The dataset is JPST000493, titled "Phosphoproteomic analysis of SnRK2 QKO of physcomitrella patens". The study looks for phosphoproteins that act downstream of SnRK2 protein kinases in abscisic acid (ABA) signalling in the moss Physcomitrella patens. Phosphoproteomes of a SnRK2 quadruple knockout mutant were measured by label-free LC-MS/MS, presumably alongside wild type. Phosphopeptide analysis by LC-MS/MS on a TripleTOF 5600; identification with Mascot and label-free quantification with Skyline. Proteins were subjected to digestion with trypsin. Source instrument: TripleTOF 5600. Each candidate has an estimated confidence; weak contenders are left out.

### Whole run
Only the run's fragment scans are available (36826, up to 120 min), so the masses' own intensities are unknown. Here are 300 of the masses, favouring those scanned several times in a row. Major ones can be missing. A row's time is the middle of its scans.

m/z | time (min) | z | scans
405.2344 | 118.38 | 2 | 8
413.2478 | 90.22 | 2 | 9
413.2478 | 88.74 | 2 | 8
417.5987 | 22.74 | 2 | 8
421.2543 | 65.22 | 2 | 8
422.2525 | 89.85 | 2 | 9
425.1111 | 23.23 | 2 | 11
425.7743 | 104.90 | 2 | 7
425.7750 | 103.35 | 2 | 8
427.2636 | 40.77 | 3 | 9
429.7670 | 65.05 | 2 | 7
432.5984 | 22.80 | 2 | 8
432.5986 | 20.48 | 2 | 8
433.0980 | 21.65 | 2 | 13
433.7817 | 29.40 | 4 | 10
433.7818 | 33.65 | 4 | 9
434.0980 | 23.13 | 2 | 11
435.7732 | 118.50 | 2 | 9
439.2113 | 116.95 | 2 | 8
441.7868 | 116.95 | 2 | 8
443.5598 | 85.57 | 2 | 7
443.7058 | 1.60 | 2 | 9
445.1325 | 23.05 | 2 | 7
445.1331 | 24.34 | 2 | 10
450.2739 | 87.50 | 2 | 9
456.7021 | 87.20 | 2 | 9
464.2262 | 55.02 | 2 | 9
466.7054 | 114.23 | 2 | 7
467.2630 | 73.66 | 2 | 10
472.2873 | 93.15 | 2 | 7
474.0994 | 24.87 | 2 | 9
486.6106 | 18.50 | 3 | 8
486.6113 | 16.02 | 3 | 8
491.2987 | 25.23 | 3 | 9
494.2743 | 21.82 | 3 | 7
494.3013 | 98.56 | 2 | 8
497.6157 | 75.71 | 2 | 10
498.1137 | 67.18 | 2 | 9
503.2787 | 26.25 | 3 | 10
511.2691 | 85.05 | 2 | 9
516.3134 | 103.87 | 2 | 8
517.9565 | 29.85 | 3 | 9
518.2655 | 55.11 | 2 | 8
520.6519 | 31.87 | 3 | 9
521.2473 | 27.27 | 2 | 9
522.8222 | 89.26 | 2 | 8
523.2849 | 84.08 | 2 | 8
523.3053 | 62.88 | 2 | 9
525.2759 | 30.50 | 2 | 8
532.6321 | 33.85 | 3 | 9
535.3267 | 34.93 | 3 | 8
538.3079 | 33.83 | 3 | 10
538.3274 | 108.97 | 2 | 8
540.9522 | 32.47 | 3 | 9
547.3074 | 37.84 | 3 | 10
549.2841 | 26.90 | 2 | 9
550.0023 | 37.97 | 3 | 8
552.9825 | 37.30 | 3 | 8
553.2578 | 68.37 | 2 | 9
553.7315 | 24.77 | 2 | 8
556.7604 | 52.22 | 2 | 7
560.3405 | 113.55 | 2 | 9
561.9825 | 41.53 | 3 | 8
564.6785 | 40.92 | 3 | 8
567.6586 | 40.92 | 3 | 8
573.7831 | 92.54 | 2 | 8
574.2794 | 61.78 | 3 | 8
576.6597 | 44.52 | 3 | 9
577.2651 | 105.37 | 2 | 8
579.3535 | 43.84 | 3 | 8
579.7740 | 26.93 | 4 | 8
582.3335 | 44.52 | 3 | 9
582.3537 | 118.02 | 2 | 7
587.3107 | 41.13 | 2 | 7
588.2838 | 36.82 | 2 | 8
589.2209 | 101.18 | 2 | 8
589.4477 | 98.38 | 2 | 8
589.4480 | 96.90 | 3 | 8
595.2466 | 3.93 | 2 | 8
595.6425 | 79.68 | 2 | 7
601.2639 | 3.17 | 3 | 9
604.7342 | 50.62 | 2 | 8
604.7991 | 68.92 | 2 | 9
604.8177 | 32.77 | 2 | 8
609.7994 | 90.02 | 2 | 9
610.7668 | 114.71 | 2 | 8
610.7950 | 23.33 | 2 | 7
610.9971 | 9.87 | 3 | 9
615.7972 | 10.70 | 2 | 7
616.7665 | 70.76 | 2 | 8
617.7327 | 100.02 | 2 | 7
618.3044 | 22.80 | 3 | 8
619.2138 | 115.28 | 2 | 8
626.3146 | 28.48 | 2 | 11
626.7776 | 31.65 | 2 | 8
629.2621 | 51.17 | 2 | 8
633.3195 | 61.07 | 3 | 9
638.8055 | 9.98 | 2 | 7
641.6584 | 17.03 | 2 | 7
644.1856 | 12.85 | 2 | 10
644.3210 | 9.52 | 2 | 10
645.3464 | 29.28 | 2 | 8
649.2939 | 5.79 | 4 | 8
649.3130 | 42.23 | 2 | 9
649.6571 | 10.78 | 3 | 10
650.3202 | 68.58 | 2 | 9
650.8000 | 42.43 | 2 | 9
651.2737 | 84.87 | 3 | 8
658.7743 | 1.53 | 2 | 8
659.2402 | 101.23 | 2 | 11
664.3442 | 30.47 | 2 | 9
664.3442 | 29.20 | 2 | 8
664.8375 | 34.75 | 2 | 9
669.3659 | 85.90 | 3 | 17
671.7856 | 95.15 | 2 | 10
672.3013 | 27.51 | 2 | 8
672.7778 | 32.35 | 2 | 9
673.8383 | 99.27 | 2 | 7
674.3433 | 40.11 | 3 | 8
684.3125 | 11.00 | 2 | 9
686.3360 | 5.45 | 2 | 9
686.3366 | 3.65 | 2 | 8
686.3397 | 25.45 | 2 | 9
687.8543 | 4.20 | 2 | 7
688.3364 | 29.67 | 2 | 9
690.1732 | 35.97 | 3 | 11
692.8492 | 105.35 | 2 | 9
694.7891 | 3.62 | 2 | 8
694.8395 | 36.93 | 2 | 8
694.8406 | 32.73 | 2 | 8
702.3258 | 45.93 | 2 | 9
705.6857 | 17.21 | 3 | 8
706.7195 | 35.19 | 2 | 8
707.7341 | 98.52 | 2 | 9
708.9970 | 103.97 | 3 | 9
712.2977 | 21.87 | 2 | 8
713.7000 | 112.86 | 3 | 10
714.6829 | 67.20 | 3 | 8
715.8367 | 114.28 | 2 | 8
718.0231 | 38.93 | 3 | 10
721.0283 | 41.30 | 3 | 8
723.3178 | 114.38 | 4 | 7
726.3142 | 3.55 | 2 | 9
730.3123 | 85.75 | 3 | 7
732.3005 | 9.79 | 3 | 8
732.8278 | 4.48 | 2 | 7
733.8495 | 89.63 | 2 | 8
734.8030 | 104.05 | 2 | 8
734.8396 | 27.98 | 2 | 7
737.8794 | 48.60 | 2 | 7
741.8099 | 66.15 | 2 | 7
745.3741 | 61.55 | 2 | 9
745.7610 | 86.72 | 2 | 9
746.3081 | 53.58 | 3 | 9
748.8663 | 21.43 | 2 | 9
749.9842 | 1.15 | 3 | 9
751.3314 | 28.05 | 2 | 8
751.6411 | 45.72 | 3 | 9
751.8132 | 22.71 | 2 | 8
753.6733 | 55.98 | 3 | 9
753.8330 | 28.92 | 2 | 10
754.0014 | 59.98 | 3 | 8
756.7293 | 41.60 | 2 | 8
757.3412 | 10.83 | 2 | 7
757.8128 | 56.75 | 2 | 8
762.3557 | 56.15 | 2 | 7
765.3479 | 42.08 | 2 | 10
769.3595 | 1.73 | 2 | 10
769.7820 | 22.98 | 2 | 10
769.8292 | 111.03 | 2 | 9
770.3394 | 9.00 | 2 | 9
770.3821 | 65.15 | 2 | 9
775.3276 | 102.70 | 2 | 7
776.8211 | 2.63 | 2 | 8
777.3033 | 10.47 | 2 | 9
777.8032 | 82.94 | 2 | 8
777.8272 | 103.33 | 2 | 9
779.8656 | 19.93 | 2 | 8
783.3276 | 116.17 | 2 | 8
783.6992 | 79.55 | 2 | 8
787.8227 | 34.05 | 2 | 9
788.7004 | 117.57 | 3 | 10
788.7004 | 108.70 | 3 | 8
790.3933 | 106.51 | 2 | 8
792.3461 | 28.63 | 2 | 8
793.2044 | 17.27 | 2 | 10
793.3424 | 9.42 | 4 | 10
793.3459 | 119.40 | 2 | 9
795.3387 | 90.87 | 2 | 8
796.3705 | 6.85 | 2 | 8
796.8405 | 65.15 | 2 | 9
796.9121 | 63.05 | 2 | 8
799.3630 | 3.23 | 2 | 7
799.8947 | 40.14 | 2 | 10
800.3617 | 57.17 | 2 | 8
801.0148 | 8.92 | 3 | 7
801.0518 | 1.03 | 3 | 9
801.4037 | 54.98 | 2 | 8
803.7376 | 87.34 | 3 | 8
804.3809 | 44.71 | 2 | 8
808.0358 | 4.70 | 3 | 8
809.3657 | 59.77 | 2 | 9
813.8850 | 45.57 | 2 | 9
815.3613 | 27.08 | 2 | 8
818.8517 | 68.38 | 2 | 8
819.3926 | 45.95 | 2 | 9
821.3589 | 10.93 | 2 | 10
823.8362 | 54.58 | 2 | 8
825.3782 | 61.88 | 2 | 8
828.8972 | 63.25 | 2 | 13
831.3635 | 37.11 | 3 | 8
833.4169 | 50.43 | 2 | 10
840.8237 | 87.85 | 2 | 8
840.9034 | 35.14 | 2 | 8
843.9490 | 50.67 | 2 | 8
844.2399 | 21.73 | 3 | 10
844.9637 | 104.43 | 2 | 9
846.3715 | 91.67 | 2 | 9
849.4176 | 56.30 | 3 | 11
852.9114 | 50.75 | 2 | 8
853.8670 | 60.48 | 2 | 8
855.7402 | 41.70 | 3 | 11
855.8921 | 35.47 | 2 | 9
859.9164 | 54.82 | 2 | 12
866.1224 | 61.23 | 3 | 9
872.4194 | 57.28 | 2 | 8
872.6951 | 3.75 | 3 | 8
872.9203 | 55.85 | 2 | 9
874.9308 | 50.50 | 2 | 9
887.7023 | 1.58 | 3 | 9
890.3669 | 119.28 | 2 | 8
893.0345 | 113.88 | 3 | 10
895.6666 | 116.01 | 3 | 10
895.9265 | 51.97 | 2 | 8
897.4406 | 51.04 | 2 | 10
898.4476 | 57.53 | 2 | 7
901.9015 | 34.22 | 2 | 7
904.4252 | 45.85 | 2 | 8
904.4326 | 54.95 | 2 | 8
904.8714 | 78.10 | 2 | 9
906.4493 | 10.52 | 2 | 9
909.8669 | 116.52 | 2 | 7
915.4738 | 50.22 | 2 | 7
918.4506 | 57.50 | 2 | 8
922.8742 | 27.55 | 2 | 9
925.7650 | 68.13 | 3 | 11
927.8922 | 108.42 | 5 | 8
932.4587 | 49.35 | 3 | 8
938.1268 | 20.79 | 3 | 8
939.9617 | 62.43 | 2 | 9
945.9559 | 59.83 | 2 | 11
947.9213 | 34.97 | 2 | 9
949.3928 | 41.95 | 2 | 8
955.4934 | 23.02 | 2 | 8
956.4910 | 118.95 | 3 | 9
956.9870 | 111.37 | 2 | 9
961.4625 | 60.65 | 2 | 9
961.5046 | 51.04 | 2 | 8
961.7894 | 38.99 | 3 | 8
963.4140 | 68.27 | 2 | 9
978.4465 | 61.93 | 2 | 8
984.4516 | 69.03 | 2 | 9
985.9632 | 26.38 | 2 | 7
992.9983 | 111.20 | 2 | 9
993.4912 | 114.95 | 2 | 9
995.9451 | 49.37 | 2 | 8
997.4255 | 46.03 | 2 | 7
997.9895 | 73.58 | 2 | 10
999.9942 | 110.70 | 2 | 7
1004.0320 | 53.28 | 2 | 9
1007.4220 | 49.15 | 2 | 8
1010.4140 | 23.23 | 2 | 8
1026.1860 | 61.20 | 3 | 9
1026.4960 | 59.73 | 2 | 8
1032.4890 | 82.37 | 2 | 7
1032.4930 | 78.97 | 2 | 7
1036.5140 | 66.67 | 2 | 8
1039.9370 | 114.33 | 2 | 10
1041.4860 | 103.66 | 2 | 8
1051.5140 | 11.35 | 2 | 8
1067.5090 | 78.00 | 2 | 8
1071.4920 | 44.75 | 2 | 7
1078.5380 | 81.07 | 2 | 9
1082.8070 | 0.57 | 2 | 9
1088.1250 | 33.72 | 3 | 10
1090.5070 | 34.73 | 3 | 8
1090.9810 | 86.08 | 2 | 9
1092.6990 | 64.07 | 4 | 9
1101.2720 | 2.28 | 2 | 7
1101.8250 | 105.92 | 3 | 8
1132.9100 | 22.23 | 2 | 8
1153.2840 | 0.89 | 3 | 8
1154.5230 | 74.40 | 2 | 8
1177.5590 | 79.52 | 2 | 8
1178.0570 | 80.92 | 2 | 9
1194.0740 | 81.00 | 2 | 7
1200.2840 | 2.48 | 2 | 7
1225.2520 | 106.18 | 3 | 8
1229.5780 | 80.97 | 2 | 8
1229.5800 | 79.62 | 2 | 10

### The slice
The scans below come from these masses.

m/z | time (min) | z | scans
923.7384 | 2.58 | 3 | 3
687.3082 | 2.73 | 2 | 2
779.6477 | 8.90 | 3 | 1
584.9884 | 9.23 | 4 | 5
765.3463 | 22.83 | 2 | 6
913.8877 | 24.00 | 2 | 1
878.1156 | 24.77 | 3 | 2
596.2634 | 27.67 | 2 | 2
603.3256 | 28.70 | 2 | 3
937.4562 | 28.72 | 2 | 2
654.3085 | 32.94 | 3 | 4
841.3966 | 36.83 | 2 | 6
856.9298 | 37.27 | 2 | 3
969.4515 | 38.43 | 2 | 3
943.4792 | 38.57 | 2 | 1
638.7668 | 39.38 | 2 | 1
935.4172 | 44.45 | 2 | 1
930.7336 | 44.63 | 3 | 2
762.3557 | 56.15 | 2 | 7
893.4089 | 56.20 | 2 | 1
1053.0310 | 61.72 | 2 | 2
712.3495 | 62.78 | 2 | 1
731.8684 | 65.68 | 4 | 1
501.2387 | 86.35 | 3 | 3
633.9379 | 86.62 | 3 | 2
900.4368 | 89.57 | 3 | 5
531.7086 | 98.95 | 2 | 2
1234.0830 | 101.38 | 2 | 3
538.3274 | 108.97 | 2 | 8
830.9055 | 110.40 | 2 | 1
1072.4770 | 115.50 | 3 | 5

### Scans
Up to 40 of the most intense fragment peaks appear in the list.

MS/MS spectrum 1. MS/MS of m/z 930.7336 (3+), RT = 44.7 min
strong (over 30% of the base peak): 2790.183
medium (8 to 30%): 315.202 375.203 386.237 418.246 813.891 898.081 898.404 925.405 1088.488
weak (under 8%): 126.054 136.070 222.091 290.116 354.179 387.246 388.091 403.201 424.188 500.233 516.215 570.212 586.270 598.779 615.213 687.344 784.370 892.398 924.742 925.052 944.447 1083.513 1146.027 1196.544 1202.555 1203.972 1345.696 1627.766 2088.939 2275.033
Labelled peaks: 290.12: b3-H3PO4 | 315.20: y3 | 386.24: y4 | 388.09: b3 | 403.20: b4-H3PO4 | 598.78: y11^2 | 615.21: b5 | 687.34: y6 | 898.08: parent-H3PO4^3 | 924.74: parent-H2O^3 | 925.05: parent-NH3^3 | 944.45: y17^2 | 1088.49: y20^2 | 1196.54: y11 | 2088.94: y19 | 2790.18: parent
Possible peptides:
1) YGS[Phospho]LNSSNTGYQELNGNHSWDAPAK (fairly high)

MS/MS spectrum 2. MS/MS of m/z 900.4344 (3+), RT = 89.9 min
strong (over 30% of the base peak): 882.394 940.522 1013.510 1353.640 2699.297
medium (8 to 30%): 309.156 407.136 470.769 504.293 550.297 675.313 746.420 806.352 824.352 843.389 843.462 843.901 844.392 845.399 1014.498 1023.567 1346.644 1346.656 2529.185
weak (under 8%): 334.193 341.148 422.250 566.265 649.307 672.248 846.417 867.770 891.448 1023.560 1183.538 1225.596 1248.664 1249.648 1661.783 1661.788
Labelled peaks: 341.15: internal-PDQ | 407.14: internal-PQT[Phospho] | 470.77: y8^2 | 504.29: b5 | 550.30: y4 | 675.31: internal-PVHPED | 746.42: y6 | 843.46: y7 | 843.90: y14^2 | 845.40: b8 | 867.77: parent-H3PO4^3 | 940.52: y8 | 1013.51: b10 | 1023.56: y9-H3PO4 | 1225.60: b12 | 1248.66: y11-H3PO4 | 1346.66: y11 | 1353.64: b13 | 1661.79: b16-H3PO4 | 2529.19: y22 | 2699.30: parent
Possible peptides:
1) AVPVHPEDPAPDQPQT[Phospho]PPPVRDFL (fairly high)

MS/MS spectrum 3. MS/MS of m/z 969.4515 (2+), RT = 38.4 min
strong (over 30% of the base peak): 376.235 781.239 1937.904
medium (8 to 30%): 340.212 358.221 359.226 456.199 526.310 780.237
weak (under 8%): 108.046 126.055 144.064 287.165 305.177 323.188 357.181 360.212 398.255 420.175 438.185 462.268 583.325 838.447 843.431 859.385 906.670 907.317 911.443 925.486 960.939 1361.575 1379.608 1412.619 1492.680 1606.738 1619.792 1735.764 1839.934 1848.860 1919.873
Labelled peaks: 398.26: b3 | 526.31: b4 | 583.33: b5 | 838.45: b8 | 859.39: b16-H2O^2 | 925.49: b9 | 960.94: parent-NH3^2 | 1361.58: b13-H2O | 1379.61: b13 | 1412.62: y14 | 1492.68: b14 | 1606.74: b15 | 1735.76: b16 | 1848.86: b17 | 1937.90: parent
Possible peptides:
1) RQLQGPGTSS[Phospho]ATDLNELA (medium)
2) RQLQGPGTSSAT[Phospho]DLNELA (very low)
The doubt is over which residue is modified.

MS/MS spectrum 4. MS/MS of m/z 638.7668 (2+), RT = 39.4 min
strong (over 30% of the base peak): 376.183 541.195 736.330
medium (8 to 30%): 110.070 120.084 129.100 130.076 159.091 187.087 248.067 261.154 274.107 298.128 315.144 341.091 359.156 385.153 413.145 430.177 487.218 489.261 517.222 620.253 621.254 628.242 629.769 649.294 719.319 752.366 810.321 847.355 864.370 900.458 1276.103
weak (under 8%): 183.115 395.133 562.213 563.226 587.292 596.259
Labelled peaks: 129.10: y1-H2O | 159.09: Imm-W | 248.07: internal-SC[Carbamidomethyl] | 261.15: y2 | 315.14: internal-WQ | 359.16: y3-NH3 | 376.18: y3 | 385.15: a3 | 395.13: b3-H2O | 413.15: b3 | 489.26: y4 | 517.22: y8-NH3^2 | 541.20: b4 | 628.24: b5 | 629.77: parent-H2O^2 | 649.29: y5 | 736.33: y6 | 847.36: y7-NH3
Possible peptides:
1) [Gln->pyro-Glu]-QDWQSC[Carbamidomethyl]LDNK (high)

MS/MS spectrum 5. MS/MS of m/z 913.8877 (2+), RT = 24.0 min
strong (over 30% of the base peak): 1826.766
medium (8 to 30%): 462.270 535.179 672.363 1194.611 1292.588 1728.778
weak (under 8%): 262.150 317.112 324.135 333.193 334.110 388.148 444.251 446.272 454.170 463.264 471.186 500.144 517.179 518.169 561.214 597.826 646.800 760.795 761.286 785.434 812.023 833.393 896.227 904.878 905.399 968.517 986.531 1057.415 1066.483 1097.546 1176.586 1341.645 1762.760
Labelled peaks: 262.15: y2 | 317.11: b3 | 333.19: y3 | 388.15: b4 | 446.27: y4 | 471.19: b5-CH4SO | 517.18: b5-H2O | 535.18: b5 | 646.80: y12^2 | 672.36: y6 | 761.29: b7 | 904.88: parent-H2O^2 | 968.52: y10-H3PO4 | 1057.42: b11-H3PO4 | 1066.48: y10 | 1097.55: y11-H3PO4 | 1194.61: y12-H3PO4 | 1292.59: y12 | 1341.65: y13-H3PO4 | 1826.77: parent
Possible peptides:
1) SNDAM[Oxidation]PEGGS[Phospho]LPELASR (high)

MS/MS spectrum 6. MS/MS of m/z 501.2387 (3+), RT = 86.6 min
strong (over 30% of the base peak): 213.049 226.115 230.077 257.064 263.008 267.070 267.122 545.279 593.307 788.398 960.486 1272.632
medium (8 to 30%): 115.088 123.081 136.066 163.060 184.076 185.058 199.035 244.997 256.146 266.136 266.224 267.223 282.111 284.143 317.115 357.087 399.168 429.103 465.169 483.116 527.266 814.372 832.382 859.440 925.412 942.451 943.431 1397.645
Labelled peaks: 213.05: b2-NH3 | 230.08: b2 | 317.12: b3 | 399.17: internal-PWD | 527.27: y4-H2O | 545.28: y4 | 593.31: y10^2 | 788.40: y6 | 859.44: y7 | 960.49: y8 | 1272.63: y11
Possible peptides:
1) NDSPQTASRPWDK (high)

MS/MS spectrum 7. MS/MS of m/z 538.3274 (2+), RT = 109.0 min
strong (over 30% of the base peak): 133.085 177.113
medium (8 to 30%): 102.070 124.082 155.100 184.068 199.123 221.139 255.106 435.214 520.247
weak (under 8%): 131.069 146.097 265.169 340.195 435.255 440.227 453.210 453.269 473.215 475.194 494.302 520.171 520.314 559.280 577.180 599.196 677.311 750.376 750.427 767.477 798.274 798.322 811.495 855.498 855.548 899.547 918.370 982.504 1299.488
Labelled peaks: none made
Possible peptides: not identified

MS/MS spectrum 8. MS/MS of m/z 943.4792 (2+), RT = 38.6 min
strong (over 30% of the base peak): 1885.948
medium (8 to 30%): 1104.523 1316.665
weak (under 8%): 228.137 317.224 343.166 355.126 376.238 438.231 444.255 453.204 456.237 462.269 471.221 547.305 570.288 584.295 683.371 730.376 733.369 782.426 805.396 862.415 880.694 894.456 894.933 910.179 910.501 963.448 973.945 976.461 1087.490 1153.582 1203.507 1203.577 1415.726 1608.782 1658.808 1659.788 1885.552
Labelled peaks: 228.14: b2 | 317.22: y3 | 453.20: b5-H2O | 471.22: b5 | 547.31: y5 | 570.29: b6 | 683.37: b7 | 733.37: y7 | 782.43: b8 | 862.42: y8 | 910.50: b9 | 976.46: y9 | 1087.49: y10-NH3 | 1104.52: y10 | 1153.58: b11 | 1203.58: y11 | 1316.67: y12 | 1415.73: y13 | 1658.81: y16 | 1885.95: parent
Possible peptides:
1) VQAGDVLVQNEADTELGK (high)

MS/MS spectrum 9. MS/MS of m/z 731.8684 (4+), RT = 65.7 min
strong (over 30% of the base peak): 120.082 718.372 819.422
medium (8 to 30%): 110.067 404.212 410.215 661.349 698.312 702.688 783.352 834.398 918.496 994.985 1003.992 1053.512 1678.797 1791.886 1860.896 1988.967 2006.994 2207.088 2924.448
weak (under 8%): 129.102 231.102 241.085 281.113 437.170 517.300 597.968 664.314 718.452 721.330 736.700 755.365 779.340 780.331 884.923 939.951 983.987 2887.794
Labelled peaks: 129.10: y1-H2O | 404.21: y4 | 410.22: y9^2 | 437.17: b4 | 517.30: y5 | 597.97: b16^3 | 661.35: y7 | 664.31: b6 | 698.31: b12^2 | 702.69: b19^3 | 718.37: y8 | 755.37: b21^3 | 779.34: b7 | 783.35: b14^2 | 819.42: y9 | 918.50: y10 | 939.95: b17^2 | 994.99: b18-H2O^2 | 1003.99: b18^2 | 1053.51: b19^2 | 1678.80: b15 | 1791.89: b16 | 1860.90: b17-H2O | 1988.97: b18-H2O | 2006.99: b18 | 2207.09: b20 | 2924.45: parent
Possible peptides:
1) SPDHLNDVENHHLGILSQVTGGSLDAAK (high)

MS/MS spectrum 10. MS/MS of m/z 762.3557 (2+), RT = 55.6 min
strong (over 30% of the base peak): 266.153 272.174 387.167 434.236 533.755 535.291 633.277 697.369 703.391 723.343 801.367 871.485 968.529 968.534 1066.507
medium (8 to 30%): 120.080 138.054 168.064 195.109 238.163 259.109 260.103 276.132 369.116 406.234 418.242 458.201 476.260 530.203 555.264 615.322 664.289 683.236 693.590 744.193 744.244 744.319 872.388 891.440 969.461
Labelled peaks: 120.08: Imm-F | 259.11: b2 | 266.15: internal-APP | 272.17: y2 | 276.13: internal-FQ | 387.17: b3 | 458.20: b4 | 530.20: internal-PAPPS[Phospho] | 533.76: y10^2 | 535.29: y5-H3PO4 | 555.26: b5 | 633.28: y5 | 703.39: y7-H3PO4 | 723.34: b7 | 801.37: y7 | 871.49: y9-H3PO4 | 872.39: y8 | 891.44: b9 | 968.53: y10-H3PO4 | 969.46: y9 | 1066.51: y10
Possible peptides:
1) [Gln->pyro-Glu]-QFQAPPAPAPPS[Phospho]PR (high)

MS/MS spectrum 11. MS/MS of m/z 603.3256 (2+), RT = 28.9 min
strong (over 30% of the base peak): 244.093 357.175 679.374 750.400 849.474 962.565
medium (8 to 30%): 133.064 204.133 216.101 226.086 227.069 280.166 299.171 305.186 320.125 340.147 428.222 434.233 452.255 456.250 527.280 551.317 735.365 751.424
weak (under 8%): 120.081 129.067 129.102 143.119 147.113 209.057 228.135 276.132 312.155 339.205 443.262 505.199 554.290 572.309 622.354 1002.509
Labelled peaks: 120.08: Imm-F | 129.07: internal-AG | 129.10: y1-H2O | 147.11: y1 | 204.13: y2 | 216.10: a2 | 226.09: b2-H2O | 227.07: b2-NH3 | 228.14: internal-VAG | 244.09: b2 | 299.17: internal-VAGA | 305.19: y3 | 340.15: b3-NH3 | 357.18: b3 | 434.23: y4-H2O | 452.26: y4 | 456.25: b4 | 527.28: b5 | 551.32: y5 | 622.35: y6 | 679.37: y7 | 750.40: y8 | 849.47: y9 | 962.57: y10 | 1002.51: b10
Possible peptides:
1) DQIVAGAVFTGK (fairly high)

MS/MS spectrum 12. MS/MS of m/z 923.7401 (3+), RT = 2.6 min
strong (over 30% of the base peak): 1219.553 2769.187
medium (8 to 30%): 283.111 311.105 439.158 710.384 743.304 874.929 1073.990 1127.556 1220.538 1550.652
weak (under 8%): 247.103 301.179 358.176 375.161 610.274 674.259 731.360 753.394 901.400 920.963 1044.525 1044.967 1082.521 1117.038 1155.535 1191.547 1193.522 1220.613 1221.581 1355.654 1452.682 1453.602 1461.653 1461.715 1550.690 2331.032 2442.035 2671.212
Labelled peaks: 283.11: a2 | 311.11: b2 | 358.18: internal-PPY | 439.16: b3 | 610.27: b12^2 | 710.38: y8 | 1044.97: y21^2 | 1117.04: y25-H3PO4^2 | 1191.55: a12 | 1219.55: b12 | 1452.68: y16-H3PO4 | 1453.60: y15 | 1550.65: y16 | 2331.03: y25 | 2442.04: y26-NH3 | 2769.19: parent
Possible peptides:
1) M[Oxidation]YQGGAGGERPVPPYGGSDS[Phospho]PPSGAGPK (low)
2) M[Oxidation]YQGGAGGERPVPPYGGS[Phospho]DSPPSGAGPK (very low)
The doubt is over which residue is modified.

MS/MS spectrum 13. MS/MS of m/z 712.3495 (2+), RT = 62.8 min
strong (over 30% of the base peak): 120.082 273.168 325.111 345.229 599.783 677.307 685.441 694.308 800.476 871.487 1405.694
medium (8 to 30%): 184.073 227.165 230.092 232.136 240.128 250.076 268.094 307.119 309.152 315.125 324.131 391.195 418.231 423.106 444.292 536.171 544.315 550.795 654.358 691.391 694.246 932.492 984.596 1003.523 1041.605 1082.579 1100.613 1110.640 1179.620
Labelled peaks: 232.14: y2 | 345.23: y3 | 444.29: y4 | 536.17: b5-NH3 | 685.44: y6 | 800.48: y7 | 871.49: y8 | 984.60: y9 | 1041.61: y10 | 1110.64: y11-H3PO4
Possible peptides:
1) QSS[Phospho]GLADQLVLGR (medium)
2) QS[Phospho]SGLADQLVLGR (very low)
The doubt is over which residue is modified.

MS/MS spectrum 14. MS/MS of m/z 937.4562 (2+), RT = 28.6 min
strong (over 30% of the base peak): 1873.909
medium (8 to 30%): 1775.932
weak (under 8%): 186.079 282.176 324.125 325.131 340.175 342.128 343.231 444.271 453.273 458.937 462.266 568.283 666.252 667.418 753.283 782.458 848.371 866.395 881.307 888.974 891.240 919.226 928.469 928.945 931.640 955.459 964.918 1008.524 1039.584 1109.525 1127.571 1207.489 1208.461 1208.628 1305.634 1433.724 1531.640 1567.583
Labelled peaks: 342.13: internal-PED | 343.23: y3 | 568.28: b5-H3PO4 | 666.25: b5 | 753.28: b6 | 928.95: parent-NH3^2 | 1008.52: y9 | 1109.53: b10-H3PO4 | 1207.49: b10 | 1208.63: y11 | 1305.63: b12-H3PO4
Possible peptides:
1) RNS[Phospho]IDSLPEDPVQPVK (fairly high)

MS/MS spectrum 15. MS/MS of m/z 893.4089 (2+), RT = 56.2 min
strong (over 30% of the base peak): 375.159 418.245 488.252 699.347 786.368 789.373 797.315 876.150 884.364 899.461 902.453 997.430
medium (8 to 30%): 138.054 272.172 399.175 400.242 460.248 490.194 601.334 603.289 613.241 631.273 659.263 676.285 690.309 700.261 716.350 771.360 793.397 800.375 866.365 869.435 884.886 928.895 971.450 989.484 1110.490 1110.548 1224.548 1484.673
Labelled peaks: 272.17: y2 | 490.19: internal-DPYN | 601.33: internal-PYNIL | 613.24: y5 | 659.26: b6-NH3 | 676.29: b6 | 699.35: y7-H3PO4 | 700.26: y6 | 771.36: b7-H2O | 786.37: y8-H3PO4 | 789.37: b7 | 797.32: y7 | 884.36: y8 | 884.89: parent-NH3^2 | 899.46: y9-H3PO4 | 902.45: b8 | 989.48: b9 | 997.43: y9 | 1224.55: y11 | 1484.67: y13
Possible peptides:
1) VSDPYNILSPSSSS[Phospho]PR (medium)
2) VSDPYNILSPSSS[Phospho]SPR (very low)
3) VSDPYNILSPSS[Phospho]SSPR (very low)
4) VSDPYNILSPS[Phospho]SSSPR (very low)
The doubt is over which residue is modified.

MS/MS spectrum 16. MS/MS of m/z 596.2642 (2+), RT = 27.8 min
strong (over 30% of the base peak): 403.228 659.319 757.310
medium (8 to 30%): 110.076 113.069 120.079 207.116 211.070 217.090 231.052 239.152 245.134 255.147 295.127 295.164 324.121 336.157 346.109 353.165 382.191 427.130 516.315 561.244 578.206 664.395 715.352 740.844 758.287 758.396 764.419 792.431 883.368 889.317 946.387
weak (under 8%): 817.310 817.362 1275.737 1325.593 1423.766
Labelled peaks: none made
Possible peptides: no reliable match

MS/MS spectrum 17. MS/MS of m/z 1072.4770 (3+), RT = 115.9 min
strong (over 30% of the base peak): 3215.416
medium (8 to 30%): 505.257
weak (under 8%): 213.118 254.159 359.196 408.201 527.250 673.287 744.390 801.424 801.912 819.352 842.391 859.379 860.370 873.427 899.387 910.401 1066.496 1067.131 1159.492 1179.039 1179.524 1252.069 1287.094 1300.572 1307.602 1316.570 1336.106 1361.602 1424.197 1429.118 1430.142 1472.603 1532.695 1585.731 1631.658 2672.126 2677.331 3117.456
Labelled peaks: 359.20: b4 | 408.20: y4 | 505.26: y5 | 527.25: b6-H2O | 744.39: y8-H3PO4 | 859.38: b10 | 873.43: y9-H3PO4 | 1159.49: y11 | 1179.04: y22^2 | 1287.09: y26-H3PO4^2 | 1300.57: y25^2 | 1336.11: y26^2 | 1361.60: y13 | 1429.12: y28^2 | 1532.70: y16-H3PO4 | 1585.73: b16 | 3215.42: parent
Possible peptides:
1) ASISGEAGGEPHLHQNPDGTTSTEGIS[Phospho]PSSSK (fairly high)

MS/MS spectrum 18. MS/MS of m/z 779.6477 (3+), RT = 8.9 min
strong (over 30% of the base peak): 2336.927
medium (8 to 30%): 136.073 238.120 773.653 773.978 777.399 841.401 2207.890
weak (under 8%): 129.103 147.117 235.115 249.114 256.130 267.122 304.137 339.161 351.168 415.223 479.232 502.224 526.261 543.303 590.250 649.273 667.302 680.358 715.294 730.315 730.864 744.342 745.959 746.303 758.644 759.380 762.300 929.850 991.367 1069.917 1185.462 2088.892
Labelled peaks: 129.10: y1-H2O | 136.07: Imm-Y | 238.12: b3-H2O | 256.13: b3 | 339.16: b4-H2O | 351.17: y3 | 479.23: y5 | 502.22: b5-H2O | 590.25: y6-NH3 | 649.27: b6 | 744.34: y7 | 745.96: y17^3 | 762.30: y11-H2O^2 | 773.65: parent-H2O^3 | 773.98: parent-NH3^3 | 777.40: y8-CH4SO | 841.40: y8 | 929.85: b13^2 | 1069.92: y16^2 | 2336.93: parent
Possible peptides:
1) TPGTYEFYC[Glutathione]EPHQGAGM[Oxidation]K (very low)

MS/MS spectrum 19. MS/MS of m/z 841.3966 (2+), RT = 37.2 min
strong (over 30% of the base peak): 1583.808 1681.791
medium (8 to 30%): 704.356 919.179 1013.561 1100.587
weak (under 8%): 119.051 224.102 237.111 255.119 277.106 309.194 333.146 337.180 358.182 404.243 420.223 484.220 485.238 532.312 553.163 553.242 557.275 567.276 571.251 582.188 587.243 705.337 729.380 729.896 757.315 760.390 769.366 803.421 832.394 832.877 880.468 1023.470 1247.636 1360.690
Labelled peaks: 224.10: b3-H3PO4 | 337.18: b4-H3PO4 | 404.24: y4 | 484.22: b5-H3PO4 | 532.31: y5 | 571.25: b6-H3PO4 | 582.19: b5 | 704.36: y7 | 729.38: y14^2 | 803.42: y8 | 832.39: parent-H2O^2 | 832.88: parent-NH3^2 | 880.47: b9-H3PO4 | 1013.56: y10 | 1100.59: y11 | 1247.64: y12 | 1360.69: y13
Possible peptides:
1) GS[Phospho]PLM[Oxidation]SPLVGDQSGIK (high)

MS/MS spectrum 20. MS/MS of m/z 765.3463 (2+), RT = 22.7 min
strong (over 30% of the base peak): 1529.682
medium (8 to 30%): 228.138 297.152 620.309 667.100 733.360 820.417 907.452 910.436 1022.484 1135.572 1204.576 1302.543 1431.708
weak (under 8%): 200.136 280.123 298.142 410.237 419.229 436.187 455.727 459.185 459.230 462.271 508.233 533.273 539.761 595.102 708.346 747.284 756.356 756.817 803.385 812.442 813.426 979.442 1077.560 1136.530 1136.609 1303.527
Labelled peaks: 200.14: a2 | 228.14: b2 | 297.15: b3-H3PO4 | 410.24: b4-H3PO4 | 419.23: y4 | 533.27: y5 | 620.31: y6 | 756.36: parent-H2O^2 | 803.39: y8-NH3 | 820.42: y8 | 907.45: y9 | 1022.48: y10 | 1135.57: y11 | 1204.58: y12-H3PO4 | 1302.54: y12
Possible peptides:
1) NLS[Phospho]LDSSLSNNASK (high)

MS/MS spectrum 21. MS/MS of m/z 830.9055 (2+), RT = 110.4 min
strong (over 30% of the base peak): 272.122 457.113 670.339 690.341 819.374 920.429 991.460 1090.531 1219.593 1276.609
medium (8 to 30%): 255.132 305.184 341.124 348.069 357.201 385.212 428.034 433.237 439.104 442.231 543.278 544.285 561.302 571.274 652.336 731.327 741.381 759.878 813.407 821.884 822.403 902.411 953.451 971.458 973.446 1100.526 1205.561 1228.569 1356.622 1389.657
Labelled peaks: 272.12: b3 | 305.18: y3 | 385.21: b4 | 433.24: y4 | 442.23: b5 | 543.28: a6 | 561.30: y5 | 571.27: b6 | 652.34: b7-H2O | 670.34: b7 | 690.34: y6 | 741.38: b8 | 759.88: y14^2 | 819.37: y7 | 821.88: parent-H2O^2 | 822.40: parent-NH3^2 | 902.41: y8-H2O | 920.43: y8 | 953.45: b10-H2O | 971.46: b10 | 973.45: y9-H2O | 991.46: y9 | 1090.53: y10 | 1100.53: b11 | 1219.59: y11 | 1228.57: b12 | 1276.61: y12 | 1356.62: b13
Possible peptides:
1) AAELGEVATEEQQGTK (high)

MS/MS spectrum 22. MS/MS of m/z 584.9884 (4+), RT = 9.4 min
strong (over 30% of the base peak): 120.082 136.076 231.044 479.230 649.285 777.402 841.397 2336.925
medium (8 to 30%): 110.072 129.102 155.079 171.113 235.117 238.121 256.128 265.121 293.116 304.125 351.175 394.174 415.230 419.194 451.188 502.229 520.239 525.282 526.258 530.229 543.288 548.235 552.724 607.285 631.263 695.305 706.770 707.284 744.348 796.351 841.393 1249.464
Labelled peaks: 110.07: Imm-H | 120.08: Imm-F | 129.10: y1-H2O | 136.08: Imm-Y | 171.11: a2 | 235.12: internal-PH | 238.12: b3-H2O | 256.13: b3 | 265.12: internal-TY | 351.18: y3 | 415.23: y5-CH4SO | 419.19: internal-PGTY | 479.23: y5 | 502.23: b5-H2O | 520.24: b5 | 543.29: y6-CH4SO | 548.24: internal-PGTYE | 607.29: y6 | 631.26: b6-H2O | 649.29: b6 | 695.31: internal-PGTYEF | 744.35: y7 | 777.40: y8-CH4SO | 796.35: b7 | 841.40: y8 | 2336.93: parent
Possible peptides:
1) TPGTYEFYC[Glutathione]EPHQGAGM[Oxidation]K (fairly high)

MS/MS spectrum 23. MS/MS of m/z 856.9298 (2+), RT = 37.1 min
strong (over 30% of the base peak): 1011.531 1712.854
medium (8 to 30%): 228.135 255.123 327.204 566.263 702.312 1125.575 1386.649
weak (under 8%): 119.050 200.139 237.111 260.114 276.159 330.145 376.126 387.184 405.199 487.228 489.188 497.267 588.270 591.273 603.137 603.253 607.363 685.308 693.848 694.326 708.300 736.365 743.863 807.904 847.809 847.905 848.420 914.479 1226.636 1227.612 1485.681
Labelled peaks: 200.14: a2 | 228.14: b2 | 276.16: y2 | 327.20: b3 | 376.13: internal-C[Carbamidomethyl]TN | 387.18: y3-H2O | 405.20: y3 | 487.23: b4 | 497.27: y9-H2O^2 | 588.27: b5 | 685.31: b6-NH3 | 702.31: b6 | 848.42: parent-NH3^2 | 914.48: y8 | 1011.53: y9 | 1125.58: y10 | 1226.64: y11 | 1386.65: y12 | 1712.85: parent
Possible peptides:
1) NLVC[Carbamidomethyl]TNPPAELVEEK (high)

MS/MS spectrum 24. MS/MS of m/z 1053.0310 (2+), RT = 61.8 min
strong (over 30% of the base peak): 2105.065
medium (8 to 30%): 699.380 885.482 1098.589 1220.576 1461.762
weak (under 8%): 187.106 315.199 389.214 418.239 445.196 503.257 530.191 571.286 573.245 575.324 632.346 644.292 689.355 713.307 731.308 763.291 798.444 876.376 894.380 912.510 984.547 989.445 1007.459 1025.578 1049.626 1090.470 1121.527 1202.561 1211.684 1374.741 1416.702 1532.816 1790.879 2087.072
Labelled peaks: 187.11: y2 | 315.20: y3 | 445.20: b4 | 571.29: internal-PVGGPY | 573.25: b5 | 575.32: y5 | 632.35: y6 | 644.29: b6 | 689.36: y7 | 713.31: b7-H2O | 731.31: b7 | 876.38: b8-H2O | 885.48: y9 | 894.38: b8 | 984.55: y10 | 989.45: b9-H2O | 1007.46: b9 | 1098.59: y11 | 1121.53: b10 | 1202.56: b11-H2O | 1211.68: y12 | 1220.58: b11 | 1374.74: y13 | 1416.70: b13 | 1461.76: y14 | 1532.82: y15 | 1790.88: b17
Possible peptides:
1) LSEDQASYINVPVGGPYKPA (high)

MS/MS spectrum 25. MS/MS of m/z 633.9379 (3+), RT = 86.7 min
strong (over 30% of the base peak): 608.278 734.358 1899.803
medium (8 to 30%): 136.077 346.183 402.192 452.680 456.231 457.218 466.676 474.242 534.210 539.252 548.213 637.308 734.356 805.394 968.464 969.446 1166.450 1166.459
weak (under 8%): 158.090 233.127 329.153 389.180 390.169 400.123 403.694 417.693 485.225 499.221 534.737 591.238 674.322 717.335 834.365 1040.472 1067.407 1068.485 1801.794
Labelled peaks: 136.08: Imm-Y | 158.09: y1-NH3 | 329.15: y4-NH3 | 346.18: y4 | 389.18: internal-PYQ | 390.17: internal-PEY | 402.19: b3 | 417.69: b7-H3PO4^2 | 457.22: y5-NH3 | 466.68: b7^2 | 474.24: y5 | 499.22: b8-H3PO4^2 | 534.74: b9-H3PO4^2 | 539.25: b4 | 548.21: b8^2 | 608.28: b5-H3PO4 | 637.31: y6 | 717.34: y7-NH3 | 734.36: y7 | 805.39: y8 | 834.37: b7-H3PO4 | 968.46: y9 | 1166.45: b9 | 1899.80: parent
Possible peptides:
1) NMRHS[Phospho]PEYAPYQGGGR (high)

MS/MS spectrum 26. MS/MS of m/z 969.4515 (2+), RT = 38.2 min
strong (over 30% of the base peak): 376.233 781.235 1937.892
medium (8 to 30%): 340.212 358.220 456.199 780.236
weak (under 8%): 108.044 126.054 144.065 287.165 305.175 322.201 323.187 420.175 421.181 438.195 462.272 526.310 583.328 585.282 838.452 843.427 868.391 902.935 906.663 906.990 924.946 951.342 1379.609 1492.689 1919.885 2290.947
Labelled peaks: 526.31: b4 | 583.33: b5 | 838.45: b8 | 868.39: b16^2 | 924.95: b17^2 | 1379.61: b13 | 1492.69: b14
Possible peptides:
1) RQLQGPGTSS[Phospho]ATDLNELA (low)
2) RQLQGPGTS[Phospho]SATDLNELA (very low)
3) RQLQGPGTSSAT[Phospho]DLNELA (very low)
The doubt is over which residue is modified.

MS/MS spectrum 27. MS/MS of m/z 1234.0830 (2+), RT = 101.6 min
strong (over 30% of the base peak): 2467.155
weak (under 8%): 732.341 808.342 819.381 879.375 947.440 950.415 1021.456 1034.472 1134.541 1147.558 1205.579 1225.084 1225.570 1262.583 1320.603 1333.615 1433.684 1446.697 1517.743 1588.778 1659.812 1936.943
Labelled peaks: 732.34: y6 | 808.34: b9 | 819.38: y7 | 879.38: b10 | 947.44: y8 | 950.42: b11 | 1021.46: b12 | 1034.47: y9 | 1134.54: b13 | 1147.56: y10 | 1205.58: b14 | 1225.08: parent-H2O^2 | 1225.57: parent-NH3^2 | 1262.58: y11 | 1320.60: b15 | 1333.62: y12 | 1433.68: b16 | 1446.70: y13 | 1517.74: y14 | 1588.78: y15 | 1659.81: y16 | 2467.16: parent
Possible peptides:
1) SAETAAGGYAAALADLSQSNNDLEK (high)

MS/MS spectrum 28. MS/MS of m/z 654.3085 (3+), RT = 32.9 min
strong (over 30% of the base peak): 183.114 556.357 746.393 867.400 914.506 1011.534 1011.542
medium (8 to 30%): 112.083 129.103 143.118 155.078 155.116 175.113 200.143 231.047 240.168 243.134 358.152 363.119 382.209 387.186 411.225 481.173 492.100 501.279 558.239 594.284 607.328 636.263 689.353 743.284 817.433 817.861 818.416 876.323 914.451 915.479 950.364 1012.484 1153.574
Labelled peaks: 129.10: y1-H2O | 200.14: a2 | 387.19: y3-H2O | 411.23: internal-PAEL | 746.39: y6 | 817.43: y7 | 817.86: y12^2 | 867.40: y13^2 | 950.36: b6 | 1011.53: y9
Possible peptides:
1) NLVC[Glutathione]TNPPAELVEEK (very low)

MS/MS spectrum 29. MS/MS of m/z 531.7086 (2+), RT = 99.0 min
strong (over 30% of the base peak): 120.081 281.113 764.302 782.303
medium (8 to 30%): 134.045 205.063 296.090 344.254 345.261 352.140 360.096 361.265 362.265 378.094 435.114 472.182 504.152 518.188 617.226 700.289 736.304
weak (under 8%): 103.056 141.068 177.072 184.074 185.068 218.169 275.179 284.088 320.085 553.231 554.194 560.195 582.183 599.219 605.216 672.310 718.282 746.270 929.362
Labelled peaks: 120.08: Imm-F | 134.05: y1 | 205.06: internal-M[Oxidation]G | 281.11: y2 | 378.09: b3 | 435.11: b4 | 518.19: b5-CH4SO | 582.18: b5 | 605.22: b6-CH4SO | 764.30: b7-H2O | 782.30: b7 | 929.36: b8
Possible peptides:
1) DDM[Oxidation]GFSLFD (high)

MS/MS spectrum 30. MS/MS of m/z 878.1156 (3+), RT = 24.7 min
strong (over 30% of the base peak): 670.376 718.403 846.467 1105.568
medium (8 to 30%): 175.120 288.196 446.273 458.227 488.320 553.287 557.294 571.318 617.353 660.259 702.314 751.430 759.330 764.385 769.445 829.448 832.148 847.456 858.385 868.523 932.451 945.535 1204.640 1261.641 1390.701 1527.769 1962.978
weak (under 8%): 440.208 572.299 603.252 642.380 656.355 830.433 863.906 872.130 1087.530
Labelled peaks: 175.12: y1 | 440.21: b5-H2O | 458.23: b5 | 488.32: y4 | 553.29: y9^2 | 571.32: b6 | 617.35: y5 | 642.38: a7 | 670.38: b7 | 718.40: y6 | 751.43: b8-H2O | 769.45: b8 | 829.45: y7-NH3 | 846.47: y7 | 868.52: b9 | 932.45: y16^2 | 945.54: y8 | 1105.57: y9 | 1204.64: y10 | 1261.64: y11 | 1390.70: y12 | 1527.77: b15 | 1962.98: y17
Possible peptides:
1) ITDGALVVVDC[Carbamidomethyl]VEGVC[Carbamidomethyl]VQTETVLR (high)

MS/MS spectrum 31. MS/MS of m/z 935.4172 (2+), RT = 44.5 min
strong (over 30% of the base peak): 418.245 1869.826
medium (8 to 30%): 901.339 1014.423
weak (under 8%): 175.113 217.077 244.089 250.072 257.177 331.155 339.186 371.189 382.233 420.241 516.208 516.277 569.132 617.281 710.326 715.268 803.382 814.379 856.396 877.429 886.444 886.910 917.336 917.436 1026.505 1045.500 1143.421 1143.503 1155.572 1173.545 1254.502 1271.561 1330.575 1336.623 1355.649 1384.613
Labelled peaks: 244.09: b2 | 371.19: internal-ELQ | 710.33: b6-NH3 | 715.27: y6 | 856.40: b7 | 886.44: parent-H3PO4^2 | 901.34: y8 | 1014.42: y9 | 1026.51: b9 | 1045.50: y10-H3PO4 | 1155.57: b10 | 1173.55: y11-H3PO4 | 1254.50: y11-NH3 | 1384.61: y12 | 1869.83: parent
Possible peptides:
1) ENLELQELGETGSS[Phospho]QR (low)
2) ENLELQELGETGS[Phospho]SQR (very low)
3) ENLELQELGET[Phospho]GSSQR (very low)
The doubt is over which residue is modified.

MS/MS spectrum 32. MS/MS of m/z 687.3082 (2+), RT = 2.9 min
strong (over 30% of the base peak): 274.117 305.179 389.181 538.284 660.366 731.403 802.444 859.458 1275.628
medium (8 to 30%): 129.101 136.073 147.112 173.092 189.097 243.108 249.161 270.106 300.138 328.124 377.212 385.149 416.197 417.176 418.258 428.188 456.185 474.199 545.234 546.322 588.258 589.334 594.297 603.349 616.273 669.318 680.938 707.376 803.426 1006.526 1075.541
Labelled peaks: 129.10: y1-H2O | 147.11: y1 | 173.09: a2 | 243.11: internal-GGQ | 270.11: b3-H3PO4 | 305.18: y3 | 417.18: b4-H3PO4 | 418.26: y4 | 474.20: b5-H3PO4 | 538.28: y12-H3PO4^2 | 545.23: b6-H3PO4 | 546.32: y5 | 603.35: y6 | 616.27: b7-H3PO4 | 660.37: y7 | 731.40: y8 | 802.44: y9 | 859.46: y10 | 1006.53: y11 | 1075.54: y12-H3PO4
Possible peptides:
1) AES[Phospho]FGAAGGQLSAK (high)

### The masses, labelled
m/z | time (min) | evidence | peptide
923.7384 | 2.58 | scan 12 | M[Oxidation]YQGGAGGERPVPPYGGSDS[Phospho]PPSGAGPK (only a guess)
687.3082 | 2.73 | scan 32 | AES[Phospho]FGAAGGQLSAK
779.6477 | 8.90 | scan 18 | TPGTYEFYC[Glutathione]EPHQGAGM[Oxidation]K (only a guess)
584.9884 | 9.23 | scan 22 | TPGTYEFYC[Glutathione]EPHQGAGM[Oxidation]K
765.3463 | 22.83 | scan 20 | NLS[Phospho]LDSSLSNNASK
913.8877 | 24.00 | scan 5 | SNDAM[Oxidation]PEGGS[Phospho]LPELASR
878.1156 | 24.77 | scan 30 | ITDGALVVVDC[Carbamidomethyl]VEGVC[Carbamidomethyl]VQTETVLR
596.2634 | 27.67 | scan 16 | not assigned
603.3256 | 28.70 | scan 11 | DQIVAGAVFTGK
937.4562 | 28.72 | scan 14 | RNS[Phospho]IDSLPEDPVQPVK
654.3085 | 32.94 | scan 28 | NLVC[Glutathione]TNPPAELVEEK (only a guess)
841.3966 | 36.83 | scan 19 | GS[Phospho]PLM[Oxidation]SPLVGDQSGIK
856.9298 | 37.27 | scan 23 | NLVC[Carbamidomethyl]TNPPAELVEEK
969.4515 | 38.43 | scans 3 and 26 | RQLQGPGTSS[Phospho]ATDLNELA (site uncertain)
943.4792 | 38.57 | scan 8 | VQAGDVLVQNEADTELGK
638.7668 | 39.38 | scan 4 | [Gln->pyro-Glu]-QDWQSC[Carbamidomethyl]LDNK
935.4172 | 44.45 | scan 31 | ENLELQELGETGSS[Phospho]QR (site uncertain)
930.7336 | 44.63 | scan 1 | YGS[Phospho]LNSSNTGYQELNGNHSWDAPAK
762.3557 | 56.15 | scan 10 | [Gln->pyro-Glu]-QFQAPPAPAPPS[Phospho]PR
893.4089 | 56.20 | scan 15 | VSDPYNILSPSSSS[Phospho]PR (site uncertain)
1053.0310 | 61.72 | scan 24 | LSEDQASYINVPVGGPYKPA
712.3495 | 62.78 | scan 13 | QSS[Phospho]GLADQLVLGR (site uncertain)
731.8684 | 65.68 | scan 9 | SPDHLNDVENHHLGILSQVTGGSLDAAK
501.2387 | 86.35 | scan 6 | NDSPQTASRPWDK
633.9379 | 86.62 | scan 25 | NMRHS[Phospho]PEYAPYQGGGR
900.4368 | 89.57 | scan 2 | AVPVHPEDPAPDQPQT[Phospho]PPPVRDFL
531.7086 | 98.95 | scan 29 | DDM[Oxidation]GFSLFD
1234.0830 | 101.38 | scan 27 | SAETAAGGYAAALADLSQSNNDLEK
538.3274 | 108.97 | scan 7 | not assigned
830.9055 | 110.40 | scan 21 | AAELGEVATEEQQGTK
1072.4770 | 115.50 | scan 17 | ASISGEAGGEPHLHQNPDGTTSTEGIS[Phospho]PSSSK